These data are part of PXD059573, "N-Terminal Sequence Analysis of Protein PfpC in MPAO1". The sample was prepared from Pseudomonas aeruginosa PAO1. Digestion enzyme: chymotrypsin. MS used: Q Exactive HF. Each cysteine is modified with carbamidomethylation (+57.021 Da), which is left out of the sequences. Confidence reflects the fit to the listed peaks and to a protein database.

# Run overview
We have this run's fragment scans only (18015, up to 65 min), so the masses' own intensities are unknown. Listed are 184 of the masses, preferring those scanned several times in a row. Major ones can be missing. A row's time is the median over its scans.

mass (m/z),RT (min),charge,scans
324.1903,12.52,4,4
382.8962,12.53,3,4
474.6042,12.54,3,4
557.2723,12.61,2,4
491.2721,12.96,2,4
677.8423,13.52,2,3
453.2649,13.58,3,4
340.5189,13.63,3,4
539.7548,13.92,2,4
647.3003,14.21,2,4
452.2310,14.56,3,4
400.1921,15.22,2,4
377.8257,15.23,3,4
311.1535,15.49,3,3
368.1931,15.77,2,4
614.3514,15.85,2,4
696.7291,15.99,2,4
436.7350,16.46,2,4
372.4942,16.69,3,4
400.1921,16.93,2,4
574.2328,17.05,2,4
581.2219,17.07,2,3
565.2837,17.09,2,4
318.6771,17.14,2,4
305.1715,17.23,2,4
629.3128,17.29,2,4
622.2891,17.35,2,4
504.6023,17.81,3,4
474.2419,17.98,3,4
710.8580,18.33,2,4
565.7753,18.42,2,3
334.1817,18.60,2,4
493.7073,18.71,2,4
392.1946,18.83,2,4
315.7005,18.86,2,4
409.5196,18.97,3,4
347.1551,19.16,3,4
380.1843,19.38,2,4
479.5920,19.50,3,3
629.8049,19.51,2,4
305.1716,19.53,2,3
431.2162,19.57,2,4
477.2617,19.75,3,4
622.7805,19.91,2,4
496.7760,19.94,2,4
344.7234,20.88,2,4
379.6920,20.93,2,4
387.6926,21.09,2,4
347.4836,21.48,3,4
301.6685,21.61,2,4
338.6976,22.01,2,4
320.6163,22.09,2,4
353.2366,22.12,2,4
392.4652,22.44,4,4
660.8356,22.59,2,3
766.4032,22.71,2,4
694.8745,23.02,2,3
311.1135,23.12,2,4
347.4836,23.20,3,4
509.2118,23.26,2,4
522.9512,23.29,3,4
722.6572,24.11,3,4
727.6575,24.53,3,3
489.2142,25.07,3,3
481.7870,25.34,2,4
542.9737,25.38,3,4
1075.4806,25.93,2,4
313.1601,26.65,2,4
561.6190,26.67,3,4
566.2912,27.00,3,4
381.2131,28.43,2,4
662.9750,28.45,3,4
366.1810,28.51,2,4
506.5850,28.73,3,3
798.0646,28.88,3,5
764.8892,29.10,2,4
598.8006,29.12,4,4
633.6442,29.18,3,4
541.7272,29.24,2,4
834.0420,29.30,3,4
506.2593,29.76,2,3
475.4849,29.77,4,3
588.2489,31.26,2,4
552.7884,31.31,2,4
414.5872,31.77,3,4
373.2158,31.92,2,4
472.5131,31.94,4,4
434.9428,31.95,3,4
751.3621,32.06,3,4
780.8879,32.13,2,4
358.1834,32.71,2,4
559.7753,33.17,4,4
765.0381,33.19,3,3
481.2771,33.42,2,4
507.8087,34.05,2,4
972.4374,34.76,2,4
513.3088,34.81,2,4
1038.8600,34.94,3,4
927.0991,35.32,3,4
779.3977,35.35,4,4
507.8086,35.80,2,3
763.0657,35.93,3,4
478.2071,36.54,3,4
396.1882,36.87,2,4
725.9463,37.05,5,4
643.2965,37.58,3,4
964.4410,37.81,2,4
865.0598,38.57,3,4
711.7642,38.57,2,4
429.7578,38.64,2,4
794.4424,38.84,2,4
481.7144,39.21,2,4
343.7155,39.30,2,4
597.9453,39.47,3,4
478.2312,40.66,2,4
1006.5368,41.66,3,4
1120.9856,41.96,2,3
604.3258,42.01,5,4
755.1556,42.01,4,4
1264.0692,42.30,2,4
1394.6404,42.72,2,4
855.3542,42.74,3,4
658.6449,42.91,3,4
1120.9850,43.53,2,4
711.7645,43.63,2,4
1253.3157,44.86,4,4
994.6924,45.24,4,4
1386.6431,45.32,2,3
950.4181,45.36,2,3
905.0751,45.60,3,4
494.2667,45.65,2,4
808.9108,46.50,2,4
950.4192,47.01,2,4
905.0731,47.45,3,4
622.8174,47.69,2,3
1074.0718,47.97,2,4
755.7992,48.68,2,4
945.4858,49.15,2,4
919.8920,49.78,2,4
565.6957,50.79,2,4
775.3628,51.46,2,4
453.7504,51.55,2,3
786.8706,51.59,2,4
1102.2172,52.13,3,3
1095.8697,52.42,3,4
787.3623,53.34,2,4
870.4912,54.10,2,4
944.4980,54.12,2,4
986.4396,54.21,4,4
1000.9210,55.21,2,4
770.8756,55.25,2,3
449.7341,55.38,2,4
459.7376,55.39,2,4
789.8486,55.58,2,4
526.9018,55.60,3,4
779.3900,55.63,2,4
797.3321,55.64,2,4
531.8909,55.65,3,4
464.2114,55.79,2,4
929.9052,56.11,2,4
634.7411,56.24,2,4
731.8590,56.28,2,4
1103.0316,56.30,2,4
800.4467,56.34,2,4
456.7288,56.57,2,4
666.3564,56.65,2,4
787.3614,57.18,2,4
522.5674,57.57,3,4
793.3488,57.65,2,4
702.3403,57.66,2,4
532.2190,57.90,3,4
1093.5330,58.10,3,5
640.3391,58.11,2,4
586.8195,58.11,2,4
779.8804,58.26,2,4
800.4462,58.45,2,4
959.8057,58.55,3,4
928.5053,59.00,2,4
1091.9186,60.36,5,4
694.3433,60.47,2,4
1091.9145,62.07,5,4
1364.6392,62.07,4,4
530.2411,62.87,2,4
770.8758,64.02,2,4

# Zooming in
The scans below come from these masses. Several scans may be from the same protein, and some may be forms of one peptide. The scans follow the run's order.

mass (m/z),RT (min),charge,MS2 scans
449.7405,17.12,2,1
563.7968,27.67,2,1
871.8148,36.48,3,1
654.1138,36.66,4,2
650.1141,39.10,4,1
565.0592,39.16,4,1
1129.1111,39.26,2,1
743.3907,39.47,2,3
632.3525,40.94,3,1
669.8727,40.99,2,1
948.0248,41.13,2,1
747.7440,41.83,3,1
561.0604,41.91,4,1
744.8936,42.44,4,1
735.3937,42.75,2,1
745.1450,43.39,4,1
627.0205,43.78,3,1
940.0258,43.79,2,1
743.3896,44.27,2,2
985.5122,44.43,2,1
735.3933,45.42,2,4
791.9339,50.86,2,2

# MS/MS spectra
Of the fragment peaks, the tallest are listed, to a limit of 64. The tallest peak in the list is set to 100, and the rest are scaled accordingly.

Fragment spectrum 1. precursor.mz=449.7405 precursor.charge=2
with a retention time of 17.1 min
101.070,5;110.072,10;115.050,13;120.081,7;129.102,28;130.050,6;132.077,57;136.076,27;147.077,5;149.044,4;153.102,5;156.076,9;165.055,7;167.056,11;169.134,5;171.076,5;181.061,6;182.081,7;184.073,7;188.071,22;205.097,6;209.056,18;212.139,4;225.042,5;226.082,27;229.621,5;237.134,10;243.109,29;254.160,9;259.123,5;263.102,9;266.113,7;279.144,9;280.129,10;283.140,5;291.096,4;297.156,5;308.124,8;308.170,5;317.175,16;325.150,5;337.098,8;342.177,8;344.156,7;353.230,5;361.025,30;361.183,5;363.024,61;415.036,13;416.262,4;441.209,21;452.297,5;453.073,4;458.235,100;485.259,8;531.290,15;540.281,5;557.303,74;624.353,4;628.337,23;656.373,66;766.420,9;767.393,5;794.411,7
Ion assignments: 361.183 y3 +RAD | 458.235 y4 +P | 229.621 y4(2+) | 557.303 y5 +V | 656.373 y6 +V | 243.109 b2 +NQ | 342.177 b3 +V | 344.156 y3-NH3 | 441.209 y4-NH3 | 540.281 y5-NH3 | 766.420 y7-H2O | 226.082 b2-NH3 | 325.150 b3-NH3 | 353.230 internal-VPR | 452.297 internal-VVPR | 101.070 imm Q
Peptide: NQVVPRAD
Estimated probability: 99%

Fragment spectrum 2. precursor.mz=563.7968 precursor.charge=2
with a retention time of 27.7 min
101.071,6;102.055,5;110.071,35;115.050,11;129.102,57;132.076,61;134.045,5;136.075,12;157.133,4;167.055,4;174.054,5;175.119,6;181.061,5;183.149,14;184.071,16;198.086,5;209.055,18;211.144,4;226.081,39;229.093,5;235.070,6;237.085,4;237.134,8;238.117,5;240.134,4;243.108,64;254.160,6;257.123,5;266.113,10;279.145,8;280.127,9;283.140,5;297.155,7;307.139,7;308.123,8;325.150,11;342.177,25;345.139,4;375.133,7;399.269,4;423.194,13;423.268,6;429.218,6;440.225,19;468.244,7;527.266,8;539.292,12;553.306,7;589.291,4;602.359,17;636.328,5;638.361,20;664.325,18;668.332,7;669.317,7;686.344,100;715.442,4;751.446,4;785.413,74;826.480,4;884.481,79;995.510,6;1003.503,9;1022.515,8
Compared with scan 1, this peptide measures about 228.11 Da heavier. Recurring here: that scan's b2 and b3. Moved by the same mass: that scan's y3 to 589.291 (y5 here), y4 to 686.344 (y6 here), y5 to 785.413 (y7 here), y6 to 884.481 (y8 here).
Ion assignments: 134.045 y1 +D | 589.291 y5 | 686.344 y6 +P | 785.413 y7 +V | 884.481 y8 +V | 243.108 b2 +NQ | 342.177 b3 +V | 668.332 y6-H2O | 669.317 y6-NH3 | 995.510 y9-NH3 | 226.081 b2-NH3 | 325.150 b3-NH3 | 254.160 internal-PR | 440.225 internal-PRAD | 553.306 internal-PRADL | 101.071 imm Q
Peptide: NQVVPRADLD
Estimated probability: 98%

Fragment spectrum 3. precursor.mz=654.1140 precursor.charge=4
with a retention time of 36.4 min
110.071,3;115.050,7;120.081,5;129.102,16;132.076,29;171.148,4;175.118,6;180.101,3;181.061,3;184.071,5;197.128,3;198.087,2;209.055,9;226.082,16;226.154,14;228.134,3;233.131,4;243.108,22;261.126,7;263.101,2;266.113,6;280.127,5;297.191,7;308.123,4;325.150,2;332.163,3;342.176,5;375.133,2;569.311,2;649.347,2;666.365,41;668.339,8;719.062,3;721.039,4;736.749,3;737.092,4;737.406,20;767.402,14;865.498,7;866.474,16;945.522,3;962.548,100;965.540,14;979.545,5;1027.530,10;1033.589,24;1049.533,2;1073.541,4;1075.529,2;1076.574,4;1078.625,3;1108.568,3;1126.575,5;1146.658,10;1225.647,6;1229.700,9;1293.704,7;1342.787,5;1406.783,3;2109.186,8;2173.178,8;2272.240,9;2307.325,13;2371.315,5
Relative to scan 2, this peptide measures about 1486.85 Da heavier. Shared peaks include scan 2's b2 and b3. Shifted by that mass: that scan's y6 to 2173.178 (y20 here), y7 to 2272.240 (y21 here), y8 to 2371.315 (y22 here).
Ion assignments: 175.118 y1 +R | 569.311 y5 | 666.365 y6 +P | 737.406 y7 +A | 865.498 y8 +K | 962.548 y9 +P | 1033.589 y10 +A | 1146.658 y11 +I | 1293.704 y12 +M[+15.9949] | 1406.783 y13 +I | 2173.178 y20 | 2272.240 y21 +V | 2371.315 y22 +V | 243.108 b2 +NQ | 342.176 b3 +V | 1108.568 b10 | 945.522 y9-NH3 | 1229.700 y12-CH4SO | 1342.787 y13-CH4SO | 2109.186 y20-CH4SO | 2307.325 y22-CH4SO | 226.082 b2-NH3 | 325.150 b3-NH3 | 197.128 internal-VP | 226.154 internal-PK | 228.134 internal-QV | 233.131 internal-IM[+15.9949]-CO | 261.126 internal-IM[+15.9949] | 297.191 internal-APK | 332.163 internal-M[+15.9949]IA | 110.071 imm H
Peptide: NQVVPRADLDVIM[+15.9949]IAPKAPGHTVR
Estimated probability: 99%

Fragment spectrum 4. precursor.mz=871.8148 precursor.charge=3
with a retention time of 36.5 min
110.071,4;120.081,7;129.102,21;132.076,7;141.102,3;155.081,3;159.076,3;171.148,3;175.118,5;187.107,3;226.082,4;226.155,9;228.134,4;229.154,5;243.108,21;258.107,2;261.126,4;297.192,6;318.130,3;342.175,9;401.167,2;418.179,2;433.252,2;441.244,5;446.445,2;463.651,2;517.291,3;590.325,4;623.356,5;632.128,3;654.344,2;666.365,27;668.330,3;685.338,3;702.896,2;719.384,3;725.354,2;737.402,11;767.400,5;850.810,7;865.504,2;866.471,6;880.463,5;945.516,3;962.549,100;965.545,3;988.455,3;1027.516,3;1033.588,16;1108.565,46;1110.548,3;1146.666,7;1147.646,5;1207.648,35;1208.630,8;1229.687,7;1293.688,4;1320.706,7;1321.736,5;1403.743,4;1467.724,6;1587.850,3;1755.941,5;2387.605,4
Same neutral mass as scan 3, at another charge and at about the same time. Recurring here: that scan's y1, y6, y7, y8, y9, y10, y11 and y12.
Ion assignments: 175.118 y1 +R | 666.365 y6 | 737.402 y7 +A | 865.504 y8 +K | 433.252 y8(2+) | 962.549 y9 +P | 1033.588 y10 +A | 517.291 y10(2+) | 1146.666 y11 +I | 1293.688 y12 +M[+15.9949] | 243.108 b2 +NQ | 342.175 b3 +V | 441.244 b4 +V | 880.463 b8 | 1108.565 b10 +LD | 1207.648 b11 +V | 1320.706 b12 +I | 719.384 y7-H2O | 945.516 y9-NH3 | 226.082 b2-NH3 | 155.081 internal-PG | 226.155 internal-PK | 228.134 internal-QV | 261.126 internal-IM[+15.9949] | 297.192 internal-APK | 668.330 internal-PRADLD | 110.071 imm H
Peptide: NQVVPRADLDVIM[+15.9949]IAPKAPGHTVR
Estimated probability: 99%

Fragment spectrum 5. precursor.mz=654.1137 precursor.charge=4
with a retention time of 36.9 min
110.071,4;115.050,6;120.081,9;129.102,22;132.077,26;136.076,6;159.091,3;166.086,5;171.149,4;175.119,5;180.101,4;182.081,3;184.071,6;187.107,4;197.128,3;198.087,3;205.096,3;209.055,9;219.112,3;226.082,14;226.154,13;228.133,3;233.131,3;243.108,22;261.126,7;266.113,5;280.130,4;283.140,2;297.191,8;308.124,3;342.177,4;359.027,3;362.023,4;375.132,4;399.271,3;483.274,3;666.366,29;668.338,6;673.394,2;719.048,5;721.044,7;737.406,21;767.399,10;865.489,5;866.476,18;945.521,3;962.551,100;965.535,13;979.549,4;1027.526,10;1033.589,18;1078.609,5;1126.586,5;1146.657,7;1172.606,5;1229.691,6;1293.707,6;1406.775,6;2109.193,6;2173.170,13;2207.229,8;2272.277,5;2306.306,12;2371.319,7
The same precursor as scan 3 and at about the same time. Shared peaks include that scan's y9, y10, y11, y12, y13, y20, y21 and y22.
Ion assignments: 175.119 y1 +R | 666.366 y6 | 737.406 y7 +A | 865.489 y8 +K | 962.551 y9 +P | 1033.589 y10 +A | 1146.657 y11 +I | 1293.707 y12 +M[+15.9949] | 1406.775 y13 +I | 2173.170 y20 | 2272.277 y21 +V | 2371.319 y22 +V | 243.108 b2 +NQ | 342.177 b3 +V | 945.521 y9-NH3 | 2109.193 y20-CH4SO | 226.082 b2-NH3 | 965.535 b18-H2O(2+) | 197.128 internal-VP | 226.154 internal-PK | 228.133 internal-QV | 233.131 internal-IM[+15.9949]-CO | 261.126 internal-IM[+15.9949] | 297.191 internal-APK | 668.338 internal-PRADLD | 110.071 imm H
Peptide: NQVVPRADLDVIM[+15.9949]IAPKAPGHTVR
Estimated probability: 99%

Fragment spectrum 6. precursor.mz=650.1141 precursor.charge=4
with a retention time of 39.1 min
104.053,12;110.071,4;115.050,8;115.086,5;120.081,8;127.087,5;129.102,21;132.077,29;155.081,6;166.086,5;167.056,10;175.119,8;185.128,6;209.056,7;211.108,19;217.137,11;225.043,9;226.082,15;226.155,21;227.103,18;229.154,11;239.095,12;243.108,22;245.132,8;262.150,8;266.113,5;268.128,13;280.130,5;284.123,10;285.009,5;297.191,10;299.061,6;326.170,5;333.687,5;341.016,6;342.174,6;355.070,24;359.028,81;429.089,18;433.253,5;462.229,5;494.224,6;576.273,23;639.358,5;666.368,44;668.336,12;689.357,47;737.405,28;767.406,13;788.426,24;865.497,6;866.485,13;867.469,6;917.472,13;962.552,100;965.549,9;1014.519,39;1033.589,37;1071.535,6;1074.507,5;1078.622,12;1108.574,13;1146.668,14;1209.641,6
Compared with scan 4, this peptide measures about 16.00 Da lighter. Recurring here: scan 4's y1, y6, y7, y8, y8(2+), y9, y10 and y11.
Ion assignments: 175.119 y1 +R | 666.368 y6 | 333.687 y6(2+) | 737.405 y7 +A | 865.497 y8 +K | 433.253 y8(2+) | 962.552 y9 +P | 1033.589 y10 +A | 1146.668 y11 +I | 639.358 y12(2+) +M | 243.108 b2 +NQ | 342.174 b3 +V | 1108.574 b10 | 226.082 b2-NH3 | 866.485 parent(3+) | 297.191 internal-APK | 668.336 internal-PRADLD | 104.053 imm M | 110.071 imm H
Peptide: NQVVPRADLDVIMIAPKAPGHTVR
Estimated probability: 90%

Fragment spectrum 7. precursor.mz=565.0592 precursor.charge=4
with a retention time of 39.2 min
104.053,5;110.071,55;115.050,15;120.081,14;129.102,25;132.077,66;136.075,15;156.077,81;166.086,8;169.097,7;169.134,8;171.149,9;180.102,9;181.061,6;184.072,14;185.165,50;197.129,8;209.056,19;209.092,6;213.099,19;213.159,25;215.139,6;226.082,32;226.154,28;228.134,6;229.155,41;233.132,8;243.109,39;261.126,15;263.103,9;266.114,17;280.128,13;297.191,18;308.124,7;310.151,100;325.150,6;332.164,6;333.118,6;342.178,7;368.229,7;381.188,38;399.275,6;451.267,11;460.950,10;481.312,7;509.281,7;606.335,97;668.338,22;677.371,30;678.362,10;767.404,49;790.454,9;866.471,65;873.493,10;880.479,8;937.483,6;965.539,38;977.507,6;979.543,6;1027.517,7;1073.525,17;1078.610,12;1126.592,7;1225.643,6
Compared with scan 4, the neutral mass is about 356.21 Da lighter. Shared peaks include that scan's b2 and b3. Shifted by that mass: that scan's y6 to 310.151 (y3 here), y7 to 381.188 (y4 here), y8 to 509.281 (y5 here), y9 to 606.335 (y6 here), y10 to 677.371 (y7 here).
Ion assignments: 156.077 y1 +H | 213.099 y2 +G | 310.151 y3 +P | 381.188 y4 +A | 509.281 y5 +K | 606.335 y6 +P | 677.371 y7 +A | 790.454 y8 +I | 937.483 y9 +M[+15.9949] | 243.109 b2 +NQ | 342.178 b3 +V | 873.493 y9-CH4SO | 226.082 b2-NH3 | 325.150 b3-NH3 | 965.539 b18-H2O(2+) | 169.097 internal-AP | 169.134 internal-VP-CO | 185.165 internal-VI-CO | 197.129 internal-VP | 213.159 internal-VI | 226.154 internal-PK | 228.134 internal-QV | 233.132 internal-IM[+15.9949]-CO | 261.126 internal-IM[+15.9949] | 297.191 internal-APK | 332.164 internal-M[+15.9949]IA | 368.229 internal-APKA | 451.267 internal-PKAPG | 668.338 internal-PRADLD | 104.053 imm M | 110.071 imm H
Peptide: NQVVPRADLDVIM[+15.9949]IAPKAPGH
Estimated probability: 98%

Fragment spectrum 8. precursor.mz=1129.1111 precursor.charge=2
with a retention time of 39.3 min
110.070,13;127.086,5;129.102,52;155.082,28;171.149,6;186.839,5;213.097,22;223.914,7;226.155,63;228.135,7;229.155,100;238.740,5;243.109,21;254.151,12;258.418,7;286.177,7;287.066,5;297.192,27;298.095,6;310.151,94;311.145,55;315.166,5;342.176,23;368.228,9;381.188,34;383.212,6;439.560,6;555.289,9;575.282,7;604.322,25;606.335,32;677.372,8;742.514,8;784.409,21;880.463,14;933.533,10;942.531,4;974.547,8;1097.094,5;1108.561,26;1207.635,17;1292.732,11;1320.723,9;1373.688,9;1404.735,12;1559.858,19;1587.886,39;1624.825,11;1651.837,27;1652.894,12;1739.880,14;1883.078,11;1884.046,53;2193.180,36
Same neutral mass as scan 7, in a different charge state and at about the same time. The peaks in common include that scan's b2, b3, y2, y3, y4, y6 and y7.
Ion assignments: 213.097 y2 +GH | 310.151 y3 +P | 381.188 y4 +A | 606.335 y6 +PK | 677.372 y7 +A | 243.109 b2 +NQ | 342.176 b3 +V | 880.463 b8 | 1108.561 b10 +LD | 1207.635 b11 +V | 604.322 b11(2+) | 1320.723 b12 +I | 974.547 b18(2+) | 1587.886 b15-CH4SO | 1292.732 a12 | 297.192 internal-APK | 368.228 internal-APKA | 110.070 imm H
Peptide: NQVVPRADLDVIM[+15.9949]IAPKAPGH
Estimated probability: 99%

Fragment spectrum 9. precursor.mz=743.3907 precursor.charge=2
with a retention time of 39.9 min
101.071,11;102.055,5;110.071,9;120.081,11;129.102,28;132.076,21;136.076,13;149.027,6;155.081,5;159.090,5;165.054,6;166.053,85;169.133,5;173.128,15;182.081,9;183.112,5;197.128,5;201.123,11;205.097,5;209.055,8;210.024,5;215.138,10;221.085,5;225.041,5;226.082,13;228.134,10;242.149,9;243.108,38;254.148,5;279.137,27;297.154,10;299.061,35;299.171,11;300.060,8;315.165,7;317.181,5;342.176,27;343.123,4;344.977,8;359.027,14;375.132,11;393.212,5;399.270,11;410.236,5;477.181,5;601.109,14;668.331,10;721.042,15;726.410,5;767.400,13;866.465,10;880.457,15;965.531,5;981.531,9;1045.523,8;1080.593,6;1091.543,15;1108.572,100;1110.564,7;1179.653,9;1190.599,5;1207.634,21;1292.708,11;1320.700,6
Compared with scan 8, this peptide measures about 771.44 Da lighter. The peaks in common include that scan's b2, b3, b8, b10 and b11.
Ion assignments: 166.053 y1 +M[+15.9949] | 279.137 y2 +I | 1045.523 y9 | 243.108 b2 +NQ | 342.176 b3 +V | 880.457 b8 | 1108.572 b10 +LD | 1207.634 b11 +V | 102.055 y1-CH4SO | 215.138 y2-CH4SO | 981.531 y9-CH4SO | 226.082 b2-NH3 | 1091.543 b10-NH3 | 169.133 internal-VP-CO | 197.128 internal-VP | 228.134 internal-QV | 668.331 internal-PRADLD | 101.071 imm Q
Peptide: NQVVPRADLDVIM[+15.9949]
Estimated probability: 99%

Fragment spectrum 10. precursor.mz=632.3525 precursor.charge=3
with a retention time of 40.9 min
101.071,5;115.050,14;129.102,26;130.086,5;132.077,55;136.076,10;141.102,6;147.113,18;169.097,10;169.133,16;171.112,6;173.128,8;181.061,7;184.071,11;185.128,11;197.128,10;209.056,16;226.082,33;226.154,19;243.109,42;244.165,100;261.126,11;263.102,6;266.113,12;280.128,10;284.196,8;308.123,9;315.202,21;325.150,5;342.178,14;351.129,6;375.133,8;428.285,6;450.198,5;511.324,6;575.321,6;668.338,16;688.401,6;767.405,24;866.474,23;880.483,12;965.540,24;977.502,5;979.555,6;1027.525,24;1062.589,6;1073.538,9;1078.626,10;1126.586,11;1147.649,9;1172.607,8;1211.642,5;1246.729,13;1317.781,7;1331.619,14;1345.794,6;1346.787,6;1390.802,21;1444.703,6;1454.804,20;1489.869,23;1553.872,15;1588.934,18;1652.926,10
Against scan 8, this peptide measures about 362.17 Da lighter. Shared peaks include that scan's b2 and b3. Moved by the same mass: that scan's y6 to 244.165 (y2 here), y7 to 315.202 (y3 here).
Ion assignments: 147.113 y1 +K | 244.165 y2 +P | 315.202 y3 +A | 428.285 y4 +I | 575.321 y5 +M[+15.9949] | 688.401 y6 +I | 1454.804 y13 | 1553.872 y14 +V | 1652.926 y15 +V | 243.109 b2 +NQ | 342.178 b3 +V | 129.102 y1-H2O | 130.086 y1-NH3 | 226.154 y2-H2O | 511.324 y5-CH4SO | 1390.802 y13-CH4SO | 1489.869 y14-CH4SO | 1588.934 y15-CH4SO | 226.082 b2-NH3 | 325.150 b3-NH3 | 668.338 internal-PRADLD | 101.071 imm Q
Peptide: NQVVPRADLDVIM[+15.9949]IAPK
Estimated probability: 99%

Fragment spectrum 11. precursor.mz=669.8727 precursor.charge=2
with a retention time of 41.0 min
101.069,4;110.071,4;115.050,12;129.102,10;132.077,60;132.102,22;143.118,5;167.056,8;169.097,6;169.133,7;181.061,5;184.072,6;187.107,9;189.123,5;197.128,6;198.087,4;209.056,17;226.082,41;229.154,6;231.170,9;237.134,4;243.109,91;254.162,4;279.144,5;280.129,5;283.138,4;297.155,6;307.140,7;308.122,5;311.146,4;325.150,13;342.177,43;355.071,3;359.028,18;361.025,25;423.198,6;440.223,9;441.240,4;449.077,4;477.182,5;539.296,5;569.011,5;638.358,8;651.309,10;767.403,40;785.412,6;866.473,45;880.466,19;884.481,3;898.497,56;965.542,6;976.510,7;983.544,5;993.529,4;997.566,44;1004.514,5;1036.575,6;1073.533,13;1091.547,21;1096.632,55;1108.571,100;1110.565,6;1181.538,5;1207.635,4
Compared with scan 2, the neutral mass is about 212.15 Da heavier. Recurring here: that scan's b2 and b3. Moved by the same mass: scan 2's y6 to 898.497 (y8 here), y7 to 997.566 (y9 here), y8 to 1096.632 (y10 here).
Ion assignments: 132.102 y1 +I | 231.170 y2 +V | 898.497 y8 | 997.566 y9 +V | 1096.632 y10 +V | 243.109 b2 +NQ | 342.177 b3 +V | 441.240 b4 +V | 880.466 b8 | 1108.571 b10 +LD | 1207.635 b11 +V | 226.082 b2-NH3 | 325.150 b3-NH3 | 976.510 b9-NH3 | 1091.547 b10-NH3 | 169.133 internal-VP-CO | 197.128 internal-VP | 254.162 internal-PR | 440.223 internal-PRAD | 101.069 imm Q
Peptide: NQVVPRADLDVI
Estimated probability: 99%

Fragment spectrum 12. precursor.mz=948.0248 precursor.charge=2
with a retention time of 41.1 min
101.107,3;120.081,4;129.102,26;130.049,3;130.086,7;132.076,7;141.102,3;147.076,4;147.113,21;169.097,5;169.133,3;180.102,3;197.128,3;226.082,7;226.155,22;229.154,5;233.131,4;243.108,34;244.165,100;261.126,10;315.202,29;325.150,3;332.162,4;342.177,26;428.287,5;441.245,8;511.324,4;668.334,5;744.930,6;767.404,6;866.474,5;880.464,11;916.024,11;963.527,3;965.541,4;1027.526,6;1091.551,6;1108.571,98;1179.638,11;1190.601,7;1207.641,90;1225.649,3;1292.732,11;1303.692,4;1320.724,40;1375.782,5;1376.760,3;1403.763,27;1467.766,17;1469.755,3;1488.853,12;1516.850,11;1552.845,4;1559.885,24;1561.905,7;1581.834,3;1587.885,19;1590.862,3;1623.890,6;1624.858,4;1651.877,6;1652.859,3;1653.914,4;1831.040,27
Same neutral mass as scan 10, at another charge and at about the same time. Shared peaks include scan 10's b2, b3, y1, y2, y3 and y4.
Ion assignments: 147.113 y1 +K | 244.165 y2 +P | 315.202 y3 +A | 428.287 y4 +I | 243.108 b2 +NQ | 342.177 b3 +V | 441.245 b4 +V | 880.464 b8 | 1108.571 b10 +LD | 1207.641 b11 +V | 1320.724 b12 +I | 1467.766 b13 +M[+15.9949] | 1651.877 b15 +IA | 129.102 y1-H2O | 130.086 y1-NH3 | 226.155 y2-H2O | 511.324 y5-CH4SO | 226.082 b2-NH3 | 325.150 b3-NH3 | 1091.551 b10-NH3 | 1303.692 b12-NH3 | 1403.763 b13-CH4SO | 1516.850 b14-CH4SO | 1587.885 b15-CH4SO | 1292.732 a12 | 1623.890 a15 | 916.024 parent-CH4SO(2+) | 141.102 internal-AP-CO | 169.097 internal-AP | 169.133 internal-VP-CO | 197.128 internal-VP | 233.131 internal-IM[+15.9949]-CO | 261.126 internal-IM[+15.9949] | 332.162 internal-M[+15.9949]IA | 668.334 internal-PRADLD | 101.107 imm K
Peptide: NQVVPRADLDVIM[+15.9949]IAPK
Estimated probability: 99%

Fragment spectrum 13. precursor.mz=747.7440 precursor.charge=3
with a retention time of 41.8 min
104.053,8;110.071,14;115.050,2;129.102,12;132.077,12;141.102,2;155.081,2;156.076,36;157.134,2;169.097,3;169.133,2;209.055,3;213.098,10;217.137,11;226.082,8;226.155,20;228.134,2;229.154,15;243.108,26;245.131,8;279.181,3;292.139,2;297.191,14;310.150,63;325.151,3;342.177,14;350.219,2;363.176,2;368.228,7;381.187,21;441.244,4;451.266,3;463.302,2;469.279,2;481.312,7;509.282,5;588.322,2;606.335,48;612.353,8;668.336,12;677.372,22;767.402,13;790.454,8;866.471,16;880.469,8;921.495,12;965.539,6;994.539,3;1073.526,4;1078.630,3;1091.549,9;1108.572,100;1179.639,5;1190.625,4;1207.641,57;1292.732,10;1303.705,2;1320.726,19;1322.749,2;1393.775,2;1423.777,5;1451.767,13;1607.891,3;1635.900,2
Against scan 8, the neutral mass is about 16.00 Da lighter. The peaks in common include scan 8's b10, b11, b12, y2, y3, y4, y6 and y7.
Ion assignments: 156.076 y1 +H | 213.098 y2 +G | 310.150 y3 +P | 381.187 y4 +A | 509.282 y5 +K | 606.335 y6 +P | 677.372 y7 +A | 790.454 y8 +I | 921.495 y9 +M | 243.108 b2 +NQ | 342.177 b3 +V | 441.244 b4 +V | 880.469 b8 | 1108.572 b10 +LD | 1207.641 b11 +V | 1320.726 b12 +I | 1451.767 b13 +M | 1635.900 b15 +IA | 292.139 y3-H2O | 363.176 y4-H2O | 226.082 b2-NH3 | 325.151 b3-NH3 | 1091.549 b10-NH3 | 1303.705 b12-NH3 | 1179.639 a11 | 1292.732 a12 | 1423.777 a13 | 1607.891 a15 | 141.102 internal-AP-CO | 155.081 internal-PG | 169.097 internal-AP | 217.137 internal-IM-CO | 226.155 internal-PK | 228.134 internal-QV | 245.131 internal-IM | 297.191 internal-APK | 368.228 internal-APKA | 451.266 internal-PKAPG | 668.336 internal-PRADLD | 104.053 imm M | 110.071 imm H
Peptide: NQVVPRADLDVIMIAPKAPGH
Estimated probability: 99%

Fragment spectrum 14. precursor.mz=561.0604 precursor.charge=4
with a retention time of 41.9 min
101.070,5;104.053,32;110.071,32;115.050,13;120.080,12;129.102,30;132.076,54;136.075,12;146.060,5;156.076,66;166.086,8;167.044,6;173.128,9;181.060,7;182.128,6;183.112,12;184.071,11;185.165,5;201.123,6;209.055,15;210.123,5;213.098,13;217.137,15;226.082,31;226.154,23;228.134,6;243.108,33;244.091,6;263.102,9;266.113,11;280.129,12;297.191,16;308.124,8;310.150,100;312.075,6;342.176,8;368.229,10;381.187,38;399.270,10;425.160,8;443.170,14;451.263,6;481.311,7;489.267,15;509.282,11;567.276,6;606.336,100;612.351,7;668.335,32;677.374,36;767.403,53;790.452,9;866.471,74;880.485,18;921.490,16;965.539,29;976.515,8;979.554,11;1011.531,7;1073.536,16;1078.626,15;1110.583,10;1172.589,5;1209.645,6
Same neutral mass as scan 13, in a different charge state and at about the same time. The peaks in common include scan 13's y2, y3, y4, y5, y6, y7, y8 and y9.
Ion assignments: 156.076 y1 +H | 213.098 y2 +G | 310.150 y3 +P | 381.187 y4 +A | 509.282 y5 +K | 606.336 y6 +P | 677.374 y7 +A | 790.452 y8 +I | 921.490 y9 +M | 243.108 b2 +NQ | 342.176 b3 +V | 226.082 b2-NH3 | 976.515 b9-NH3 | 226.154 internal-PK | 228.134 internal-QV | 297.191 internal-APK | 368.229 internal-APKA | 451.263 internal-PKAPG | 668.335 internal-PRADLD | 101.070 imm Q | 104.053 imm M | 110.071 imm H
Peptide: NQVVPRADLDVIMIAPKAPGH
Estimated probability: 99%

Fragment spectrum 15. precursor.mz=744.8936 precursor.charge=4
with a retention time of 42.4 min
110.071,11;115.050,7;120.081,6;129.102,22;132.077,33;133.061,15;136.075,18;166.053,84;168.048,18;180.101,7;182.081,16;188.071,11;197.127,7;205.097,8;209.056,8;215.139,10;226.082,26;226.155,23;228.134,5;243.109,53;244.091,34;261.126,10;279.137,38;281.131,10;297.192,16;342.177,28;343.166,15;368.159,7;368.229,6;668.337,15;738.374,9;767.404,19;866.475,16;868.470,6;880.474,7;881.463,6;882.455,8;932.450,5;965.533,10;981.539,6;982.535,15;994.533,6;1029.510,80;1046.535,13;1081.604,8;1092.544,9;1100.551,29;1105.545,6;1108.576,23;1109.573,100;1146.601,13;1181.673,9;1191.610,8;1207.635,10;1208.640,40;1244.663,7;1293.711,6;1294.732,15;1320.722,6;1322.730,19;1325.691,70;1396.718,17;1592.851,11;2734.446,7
Relative to scan 3, the neutral mass is about 363.12 Da heavier. Shared peaks include scan 3's b2, b3 and b10. Shifted by that mass: scan 3's y5 to 932.450 (y8 here), y9 to 1325.691 (y12 here), y10 to 1396.718 (y13 here), y22 to 2734.446 (y25 here).
Ion assignments: 738.374 y6 | 932.450 y8 +GH | 1029.510 y9 +P | 1100.551 y10 +A | 1325.691 y12 +PK | 1396.718 y13 +A | 2734.446 y25 | 243.109 b2 +NQ | 342.177 b3 +V | 880.474 b8 | 1108.576 b10 +LD | 1207.635 b11 +V | 1320.722 b12 +I | 261.126 y4-NH3(2+) | 1592.851 y15-CH4SO | 226.082 b2-NH3 | 965.533 b18-H2O(2+) | 297.192 internal-APK | 368.229 internal-APKA | 668.337 internal-PRADLD | 110.071 imm H | 120.081 imm F
Peptide: NQVVPRADLDVIM[+15.9949]IAPKAPGHTVRSEF
Estimated probability: 90%

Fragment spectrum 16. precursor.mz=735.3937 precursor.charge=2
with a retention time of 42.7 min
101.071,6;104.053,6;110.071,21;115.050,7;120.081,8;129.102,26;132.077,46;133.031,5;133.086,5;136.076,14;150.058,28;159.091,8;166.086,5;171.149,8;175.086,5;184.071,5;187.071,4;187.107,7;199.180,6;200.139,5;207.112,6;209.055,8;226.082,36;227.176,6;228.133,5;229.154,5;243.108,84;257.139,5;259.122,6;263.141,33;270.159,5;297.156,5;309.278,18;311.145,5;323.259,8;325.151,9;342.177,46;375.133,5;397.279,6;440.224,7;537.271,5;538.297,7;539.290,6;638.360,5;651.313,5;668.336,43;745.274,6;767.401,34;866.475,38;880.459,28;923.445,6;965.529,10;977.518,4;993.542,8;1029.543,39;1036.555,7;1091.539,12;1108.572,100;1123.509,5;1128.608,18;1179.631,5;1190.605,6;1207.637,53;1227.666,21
Compared with scan 9, the neutral mass is about 15.99 Da lighter. The peaks in common include scan 9's b2, b3, b8, b10 and b11. Moved by the same mass: that scan's y1 to 150.058, y2 to 263.141, y9 to 1029.543.
Ion assignments: 150.058 y1 +M | 263.141 y2 +I | 1029.543 y9 | 1128.608 y10 +V | 1227.666 y11 +V | 243.108 b2 +NQ | 342.177 b3 +V | 538.297 b5 +VP | 880.459 b8 +RAD | 993.542 b9 +L | 1108.572 b10 +D | 1207.637 b11 +V | 226.082 b2-NH3 | 325.151 b3-NH3 | 1091.539 b10-NH3 | 1190.605 b11-NH3 | 187.071 internal-AD | 200.139 internal-QV-CO | 228.133 internal-QV | 440.224 internal-PRAD | 668.336 internal-PRADLD | 101.071 imm Q | 104.053 imm M
Peptide: NQVVPRADLDVIM
Estimated probability: 99%

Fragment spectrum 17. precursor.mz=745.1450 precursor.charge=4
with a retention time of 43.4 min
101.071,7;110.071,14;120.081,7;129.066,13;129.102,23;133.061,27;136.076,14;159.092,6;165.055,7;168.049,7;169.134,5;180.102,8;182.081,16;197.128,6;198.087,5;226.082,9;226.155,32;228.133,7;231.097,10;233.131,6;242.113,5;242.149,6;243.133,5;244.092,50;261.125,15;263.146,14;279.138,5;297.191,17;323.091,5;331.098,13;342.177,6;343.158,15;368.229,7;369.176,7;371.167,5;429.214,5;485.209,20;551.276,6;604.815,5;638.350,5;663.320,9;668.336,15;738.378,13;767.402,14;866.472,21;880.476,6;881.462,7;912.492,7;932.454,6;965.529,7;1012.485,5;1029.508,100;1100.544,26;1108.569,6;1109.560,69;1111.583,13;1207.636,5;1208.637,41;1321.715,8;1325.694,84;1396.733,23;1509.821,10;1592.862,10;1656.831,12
Compared with scan 15, the neutral mass is about 1.01 Da heavier. Shared peaks include that scan's y6, y8, y9, y10, y12 and y13. Shifted by that mass: that scan's b8 to 881.462, b10 to 1109.560, b11 to 1208.637, b12 to 1321.715.
Ion assignments: 738.378 y6 | 932.454 y8 +GH | 1029.508 y9 +P | 1100.544 y10 +A | 1325.694 y12 +PK | 1396.733 y13 +A | 1509.821 y14 +I | 1656.831 y15 +M[+15.9949] | 244.092 b2 +N[+0.9840]Q | 343.158 b3 +V | 881.462 b8 | 1109.560 b10 +LD | 1208.637 b11 +V | 604.815 b11(2+) | 1321.715 b12 +I | 261.125 y4-NH3(2+) | 429.214 y7-H2O(2+) | 1012.485 y9-NH3 | 1592.862 y15-CH4SO | 226.082 b2-H2O | 866.472 b16-H2O(2+) | 1111.583 b21-H2O(2+) | 169.134 internal-VP-CO | 197.128 internal-VP | 226.155 internal-PK | 228.133 internal-QV | 297.191 internal-APK | 368.229 internal-APKA | 668.336 internal-PRADLD | 101.071 imm Q | 110.071 imm H | 120.081 imm F
Peptide: N[+0.9840]QVVPRADLDVIM[+15.9949]IAPKAPGHTVRSEF
Estimated probability: 75%
Other candidates: NQ[+0.9840]VVPRADLDVIM[+15.9949]IAPKAPGHTVRSEF [20%]
The site of the modification is ambiguous.

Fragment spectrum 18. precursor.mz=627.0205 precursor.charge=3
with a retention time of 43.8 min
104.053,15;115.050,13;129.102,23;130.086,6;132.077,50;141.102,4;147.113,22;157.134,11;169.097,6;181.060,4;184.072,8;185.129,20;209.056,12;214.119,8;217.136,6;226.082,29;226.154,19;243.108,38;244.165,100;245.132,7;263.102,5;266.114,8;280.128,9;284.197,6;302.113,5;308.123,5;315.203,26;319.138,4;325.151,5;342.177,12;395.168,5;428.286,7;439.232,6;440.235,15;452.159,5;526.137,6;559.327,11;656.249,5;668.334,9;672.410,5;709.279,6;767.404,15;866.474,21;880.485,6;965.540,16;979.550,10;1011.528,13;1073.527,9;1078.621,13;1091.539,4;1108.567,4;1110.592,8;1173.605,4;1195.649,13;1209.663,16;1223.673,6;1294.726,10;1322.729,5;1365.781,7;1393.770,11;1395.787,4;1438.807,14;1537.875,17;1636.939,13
Against scan 12, this peptide measures about 16.00 Da lighter. Recurring here: that scan's b2, b3, b10, y1, y2, y3 and y4.
Ion assignments: 147.113 y1 +K | 244.165 y2 +P | 315.203 y3 +A | 428.286 y4 +I | 559.327 y5 +M | 672.410 y6 +I | 1438.807 y13 | 1537.875 y14 +V | 1636.939 y15 +V | 243.108 b2 +NQ | 342.177 b3 +V | 1108.567 b10 | 129.102 y1-H2O | 130.086 y1-NH3 | 226.154 y2-H2O | 226.082 b2-NH3 | 325.151 b3-NH3 | 1091.539 b10-NH3 | 141.102 internal-AP-CO | 157.134 internal-IA-CO | 169.097 internal-AP | 185.129 internal-IA | 217.136 internal-IM-CO | 245.132 internal-IM | 668.334 internal-PRADLD | 104.053 imm M
Peptide: NQVVPRADLDVIMIAPK
Estimated probability: 99%

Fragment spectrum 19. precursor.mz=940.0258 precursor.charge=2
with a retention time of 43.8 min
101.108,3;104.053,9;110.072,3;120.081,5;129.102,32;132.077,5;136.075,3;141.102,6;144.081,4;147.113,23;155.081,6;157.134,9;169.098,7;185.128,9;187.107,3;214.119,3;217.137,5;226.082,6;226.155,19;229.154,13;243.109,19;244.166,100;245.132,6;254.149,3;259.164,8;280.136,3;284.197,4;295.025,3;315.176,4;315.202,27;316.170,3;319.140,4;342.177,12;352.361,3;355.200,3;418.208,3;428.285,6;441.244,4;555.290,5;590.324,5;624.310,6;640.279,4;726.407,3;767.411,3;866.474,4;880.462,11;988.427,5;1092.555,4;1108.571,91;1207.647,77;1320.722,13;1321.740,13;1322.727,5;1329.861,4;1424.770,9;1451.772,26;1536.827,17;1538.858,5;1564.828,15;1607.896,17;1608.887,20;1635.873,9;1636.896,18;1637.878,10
Same neutral mass as scan 18, at another charge and at about the same time. Shared peaks include that scan's b2, b3, b10, y1, y2, y3 and y4.
Ion assignments: 147.113 y1 +K | 244.166 y2 +P | 315.202 y3 +A | 428.285 y4 +I | 243.109 b2 +NQ | 342.177 b3 +V | 441.244 b4 +V | 880.462 b8 | 1108.571 b10 +LD | 1207.647 b11 +V | 1320.722 b12 +I | 1451.772 b13 +M | 1564.828 b14 +I | 1635.873 b15 +A | 129.102 y1-H2O | 226.155 y2-H2O | 226.082 b2-NH3 | 1607.896 a15 | 141.102 internal-AP-CO | 157.134 internal-IA-CO | 169.098 internal-AP | 185.128 internal-IA | 217.137 internal-IM-CO | 245.132 internal-IM | 316.170 internal-MIA | 101.108 imm K | 104.053 imm M | 1608.887 a15 M+1
Peptide: NQVVPRADLDVIMIAPK
Estimated probability: 99%

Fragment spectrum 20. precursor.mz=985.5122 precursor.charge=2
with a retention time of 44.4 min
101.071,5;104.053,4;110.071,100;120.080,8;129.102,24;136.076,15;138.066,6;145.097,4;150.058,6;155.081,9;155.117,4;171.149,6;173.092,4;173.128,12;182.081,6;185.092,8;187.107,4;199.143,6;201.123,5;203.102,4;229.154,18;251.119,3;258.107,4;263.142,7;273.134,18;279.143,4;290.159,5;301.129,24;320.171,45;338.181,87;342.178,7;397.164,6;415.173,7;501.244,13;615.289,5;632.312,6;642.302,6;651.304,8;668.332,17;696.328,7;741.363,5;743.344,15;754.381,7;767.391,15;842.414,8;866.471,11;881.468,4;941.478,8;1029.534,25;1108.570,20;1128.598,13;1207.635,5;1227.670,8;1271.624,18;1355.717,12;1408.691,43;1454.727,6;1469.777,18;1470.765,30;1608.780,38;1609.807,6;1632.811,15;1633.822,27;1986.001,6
Relative to scan 16, this peptide measures about 500.24 Da heavier. Recurring here: scan 16's y1, y2, y9, y10 and y11. Shifted by that mass: that scan's b2 to 743.344 (b6 here), b3 to 842.414 (b7 here).
Ion assignments: 150.058 y1 +M | 263.142 y2 +I | 1029.534 y9 | 1128.598 y10 +V | 1227.670 y11 +V | 1355.717 y12 +Q | 1469.777 y13 +N | 201.123 b2 +SI | 338.181 b3 +H | 501.244 b4 +Y | 615.289 b5 +N | 743.344 b6 +Q | 842.414 b7 +V | 941.478 b8 +V | 320.171 b3-H2O | 173.128 a2 | 171.149 internal-VV-CO | 199.143 internal-VV | 273.134 internal-HY-CO | 301.129 internal-HY | 342.178 internal-NQV | 415.173 internal-HYN | 668.332 internal-PRADLD | 101.071 imm Q | 104.053 imm M | 110.071 imm H | 136.076 imm Y
Peptide: SIHYNQVVPRADLDVIM
Estimated probability: 99%

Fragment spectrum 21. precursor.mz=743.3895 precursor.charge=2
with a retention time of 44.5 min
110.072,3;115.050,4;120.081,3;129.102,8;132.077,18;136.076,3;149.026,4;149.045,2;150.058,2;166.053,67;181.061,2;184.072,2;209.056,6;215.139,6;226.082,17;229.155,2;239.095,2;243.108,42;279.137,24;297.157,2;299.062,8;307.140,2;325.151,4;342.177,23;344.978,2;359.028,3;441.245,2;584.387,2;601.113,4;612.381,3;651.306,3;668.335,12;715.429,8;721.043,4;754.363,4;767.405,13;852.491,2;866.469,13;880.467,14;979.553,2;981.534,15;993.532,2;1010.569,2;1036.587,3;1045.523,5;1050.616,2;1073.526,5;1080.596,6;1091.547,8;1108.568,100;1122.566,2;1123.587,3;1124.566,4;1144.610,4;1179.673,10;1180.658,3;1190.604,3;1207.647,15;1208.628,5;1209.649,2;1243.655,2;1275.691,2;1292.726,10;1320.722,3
Same precursor as scan 9, but 5 min later. Shared peaks include that scan's b2, b3, b8, b10, b11, y1, y2 and y9.
Ion assignments: 166.053 y1 +M[+15.9949] | 279.137 y2 +I | 1045.523 y9 | 1144.610 y10 +V | 1243.655 y11 +V | 243.108 b2 +NQ | 342.177 b3 +V | 441.245 b4 +V | 880.467 b8 | 993.532 b9 +L | 1108.568 b10 +D | 1207.647 b11 +V | 1320.722 b12 +I | 215.139 y2-CH4SO | 981.534 y9-CH4SO | 1080.596 y10-CH4SO | 1179.673 y11-CH4SO | 226.082 b2-NH3 | 325.151 b3-NH3 | 1091.547 b10-NH3 | 1190.604 b11-NH3 | 1292.726 a12 | 668.335 internal-PRADLD
Peptide: NQVVPRADLDVIM[+15.9949]
Estimated probability: 99%

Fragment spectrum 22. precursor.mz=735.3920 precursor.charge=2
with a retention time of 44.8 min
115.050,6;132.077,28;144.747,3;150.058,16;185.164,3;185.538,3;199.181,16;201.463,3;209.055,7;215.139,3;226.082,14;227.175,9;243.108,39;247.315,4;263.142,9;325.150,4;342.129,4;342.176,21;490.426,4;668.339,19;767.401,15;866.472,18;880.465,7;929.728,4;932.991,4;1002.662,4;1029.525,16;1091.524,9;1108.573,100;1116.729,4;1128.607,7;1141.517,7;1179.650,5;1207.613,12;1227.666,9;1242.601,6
Same precursor as scan 16, but 2 min later. Recurring here: scan 16's b2, b3, b8, b10, y1, y2, y10 and y11.
Ion assignments: 150.058 y1 +M | 263.142 y2 +I | 1128.607 y10 | 1227.666 y11 +V | 243.108 b2 +NQ | 342.176 b3 +V | 880.465 b8 | 1108.573 b10 +LD | 226.082 b2-NH3 | 325.150 b3-NH3 | 668.339 internal-PRADLD
Peptide: NQVVPRADLDVIM
Estimated probability: 99%

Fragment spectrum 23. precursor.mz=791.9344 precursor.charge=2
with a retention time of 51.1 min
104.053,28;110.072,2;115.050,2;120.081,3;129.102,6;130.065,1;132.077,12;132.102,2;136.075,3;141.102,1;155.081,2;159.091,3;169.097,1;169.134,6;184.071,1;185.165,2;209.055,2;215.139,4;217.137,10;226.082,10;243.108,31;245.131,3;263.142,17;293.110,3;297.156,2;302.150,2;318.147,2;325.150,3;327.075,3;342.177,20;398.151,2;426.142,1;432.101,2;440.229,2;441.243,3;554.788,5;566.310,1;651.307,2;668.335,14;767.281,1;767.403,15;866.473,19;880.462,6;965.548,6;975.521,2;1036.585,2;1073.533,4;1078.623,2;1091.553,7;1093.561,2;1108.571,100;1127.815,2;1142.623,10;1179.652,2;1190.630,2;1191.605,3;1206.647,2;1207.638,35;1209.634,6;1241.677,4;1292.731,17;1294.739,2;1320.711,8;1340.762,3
Against scan 16, the neutral mass is about 113.08 Da heavier. The peaks in common include that scan's b2, b3, b8, b10 and b11. Moved by the same mass: scan 16's y1 to 263.142 (y2 here), y9 to 1142.623 (y10 here), y10 to 1241.677 (y11 here), y11 to 1340.762 (y12 here).
Ion assignments: 132.102 y1 +I | 263.142 y2 +M | 1142.623 y10 | 1241.677 y11 +V | 1340.762 y12 +V | 243.108 b2 +NQ | 342.177 b3 +V | 441.243 b4 +V | 880.462 b8 | 1108.571 b10 +LD | 554.788 b10(2+) | 1207.638 b11 +V | 1320.711 b12 +I | 245.131 y2-H2O | 226.082 b2-NH3 | 325.150 b3-NH3 | 1091.553 b10-NH3 | 1179.652 a11 | 1292.731 a12 | 668.335 internal-PRADLD | 104.053 imm M
Peptide: NQVVPRADLDVIMI
Estimated probability: 99%

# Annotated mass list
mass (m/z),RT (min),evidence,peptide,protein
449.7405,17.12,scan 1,NQVVPRAD,ilvC
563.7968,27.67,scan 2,NQVVPRADLD,ilvC
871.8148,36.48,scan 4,NQVVPRADLDVIM[+15.9949]IAPKAPGHTVR,ilvC
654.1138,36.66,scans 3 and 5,NQVVPRADLDVIM[+15.9949]IAPKAPGHTVR,ilvC
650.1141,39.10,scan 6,NQVVPRADLDVIMIAPKAPGHTVR,ilvC
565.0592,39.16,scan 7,NQVVPRADLDVIM[+15.9949]IAPKAPGH,ilvC
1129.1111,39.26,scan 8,NQVVPRADLDVIM[+15.9949]IAPKAPGH,ilvC
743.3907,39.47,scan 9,NQVVPRADLDVIM[+15.9949],ilvC
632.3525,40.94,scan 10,NQVVPRADLDVIM[+15.9949]IAPK,ilvC
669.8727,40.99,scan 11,NQVVPRADLDVI,ilvC
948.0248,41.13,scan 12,NQVVPRADLDVIM[+15.9949]IAPK,ilvC
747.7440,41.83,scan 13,NQVVPRADLDVIMIAPKAPGH,ilvC
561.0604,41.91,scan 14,NQVVPRADLDVIMIAPKAPGH,ilvC
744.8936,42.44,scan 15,NQVVPRADLDVIM[+15.9949]IAPKAPGHTVRSEF,ilvC
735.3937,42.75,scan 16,NQVVPRADLDVIM,ilvC
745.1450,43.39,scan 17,N[+0.9840]QVVPRADLDVIM[+15.9949]IAPKAPGHTVRSEF (site uncertain),ilvC
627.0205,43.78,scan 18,NQVVPRADLDVIMIAPK,ilvC
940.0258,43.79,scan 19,NQVVPRADLDVIMIAPK,ilvC
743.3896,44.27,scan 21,NQVVPRADLDVIM[+15.9949],ilvC
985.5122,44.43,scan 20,SIHYNQVVPRADLDVIM,ilvC
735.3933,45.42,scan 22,NQVVPRADLDVIM,ilvC
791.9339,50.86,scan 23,NQVVPRADLDVIMI,ilvC

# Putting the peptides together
- Scans 1, 2, 3, 4, 5, 6, 7, 8, 9, 10, 11, 12, 13, 14, 15, 16, 17, 18, 19, 20, 21, 22 and 23: 10 peptides of Ketol-acid reductoisomerase (NADP(+)) (ilvC, Q9HVA2). These scans cover residues 110-140 of its 338 residues.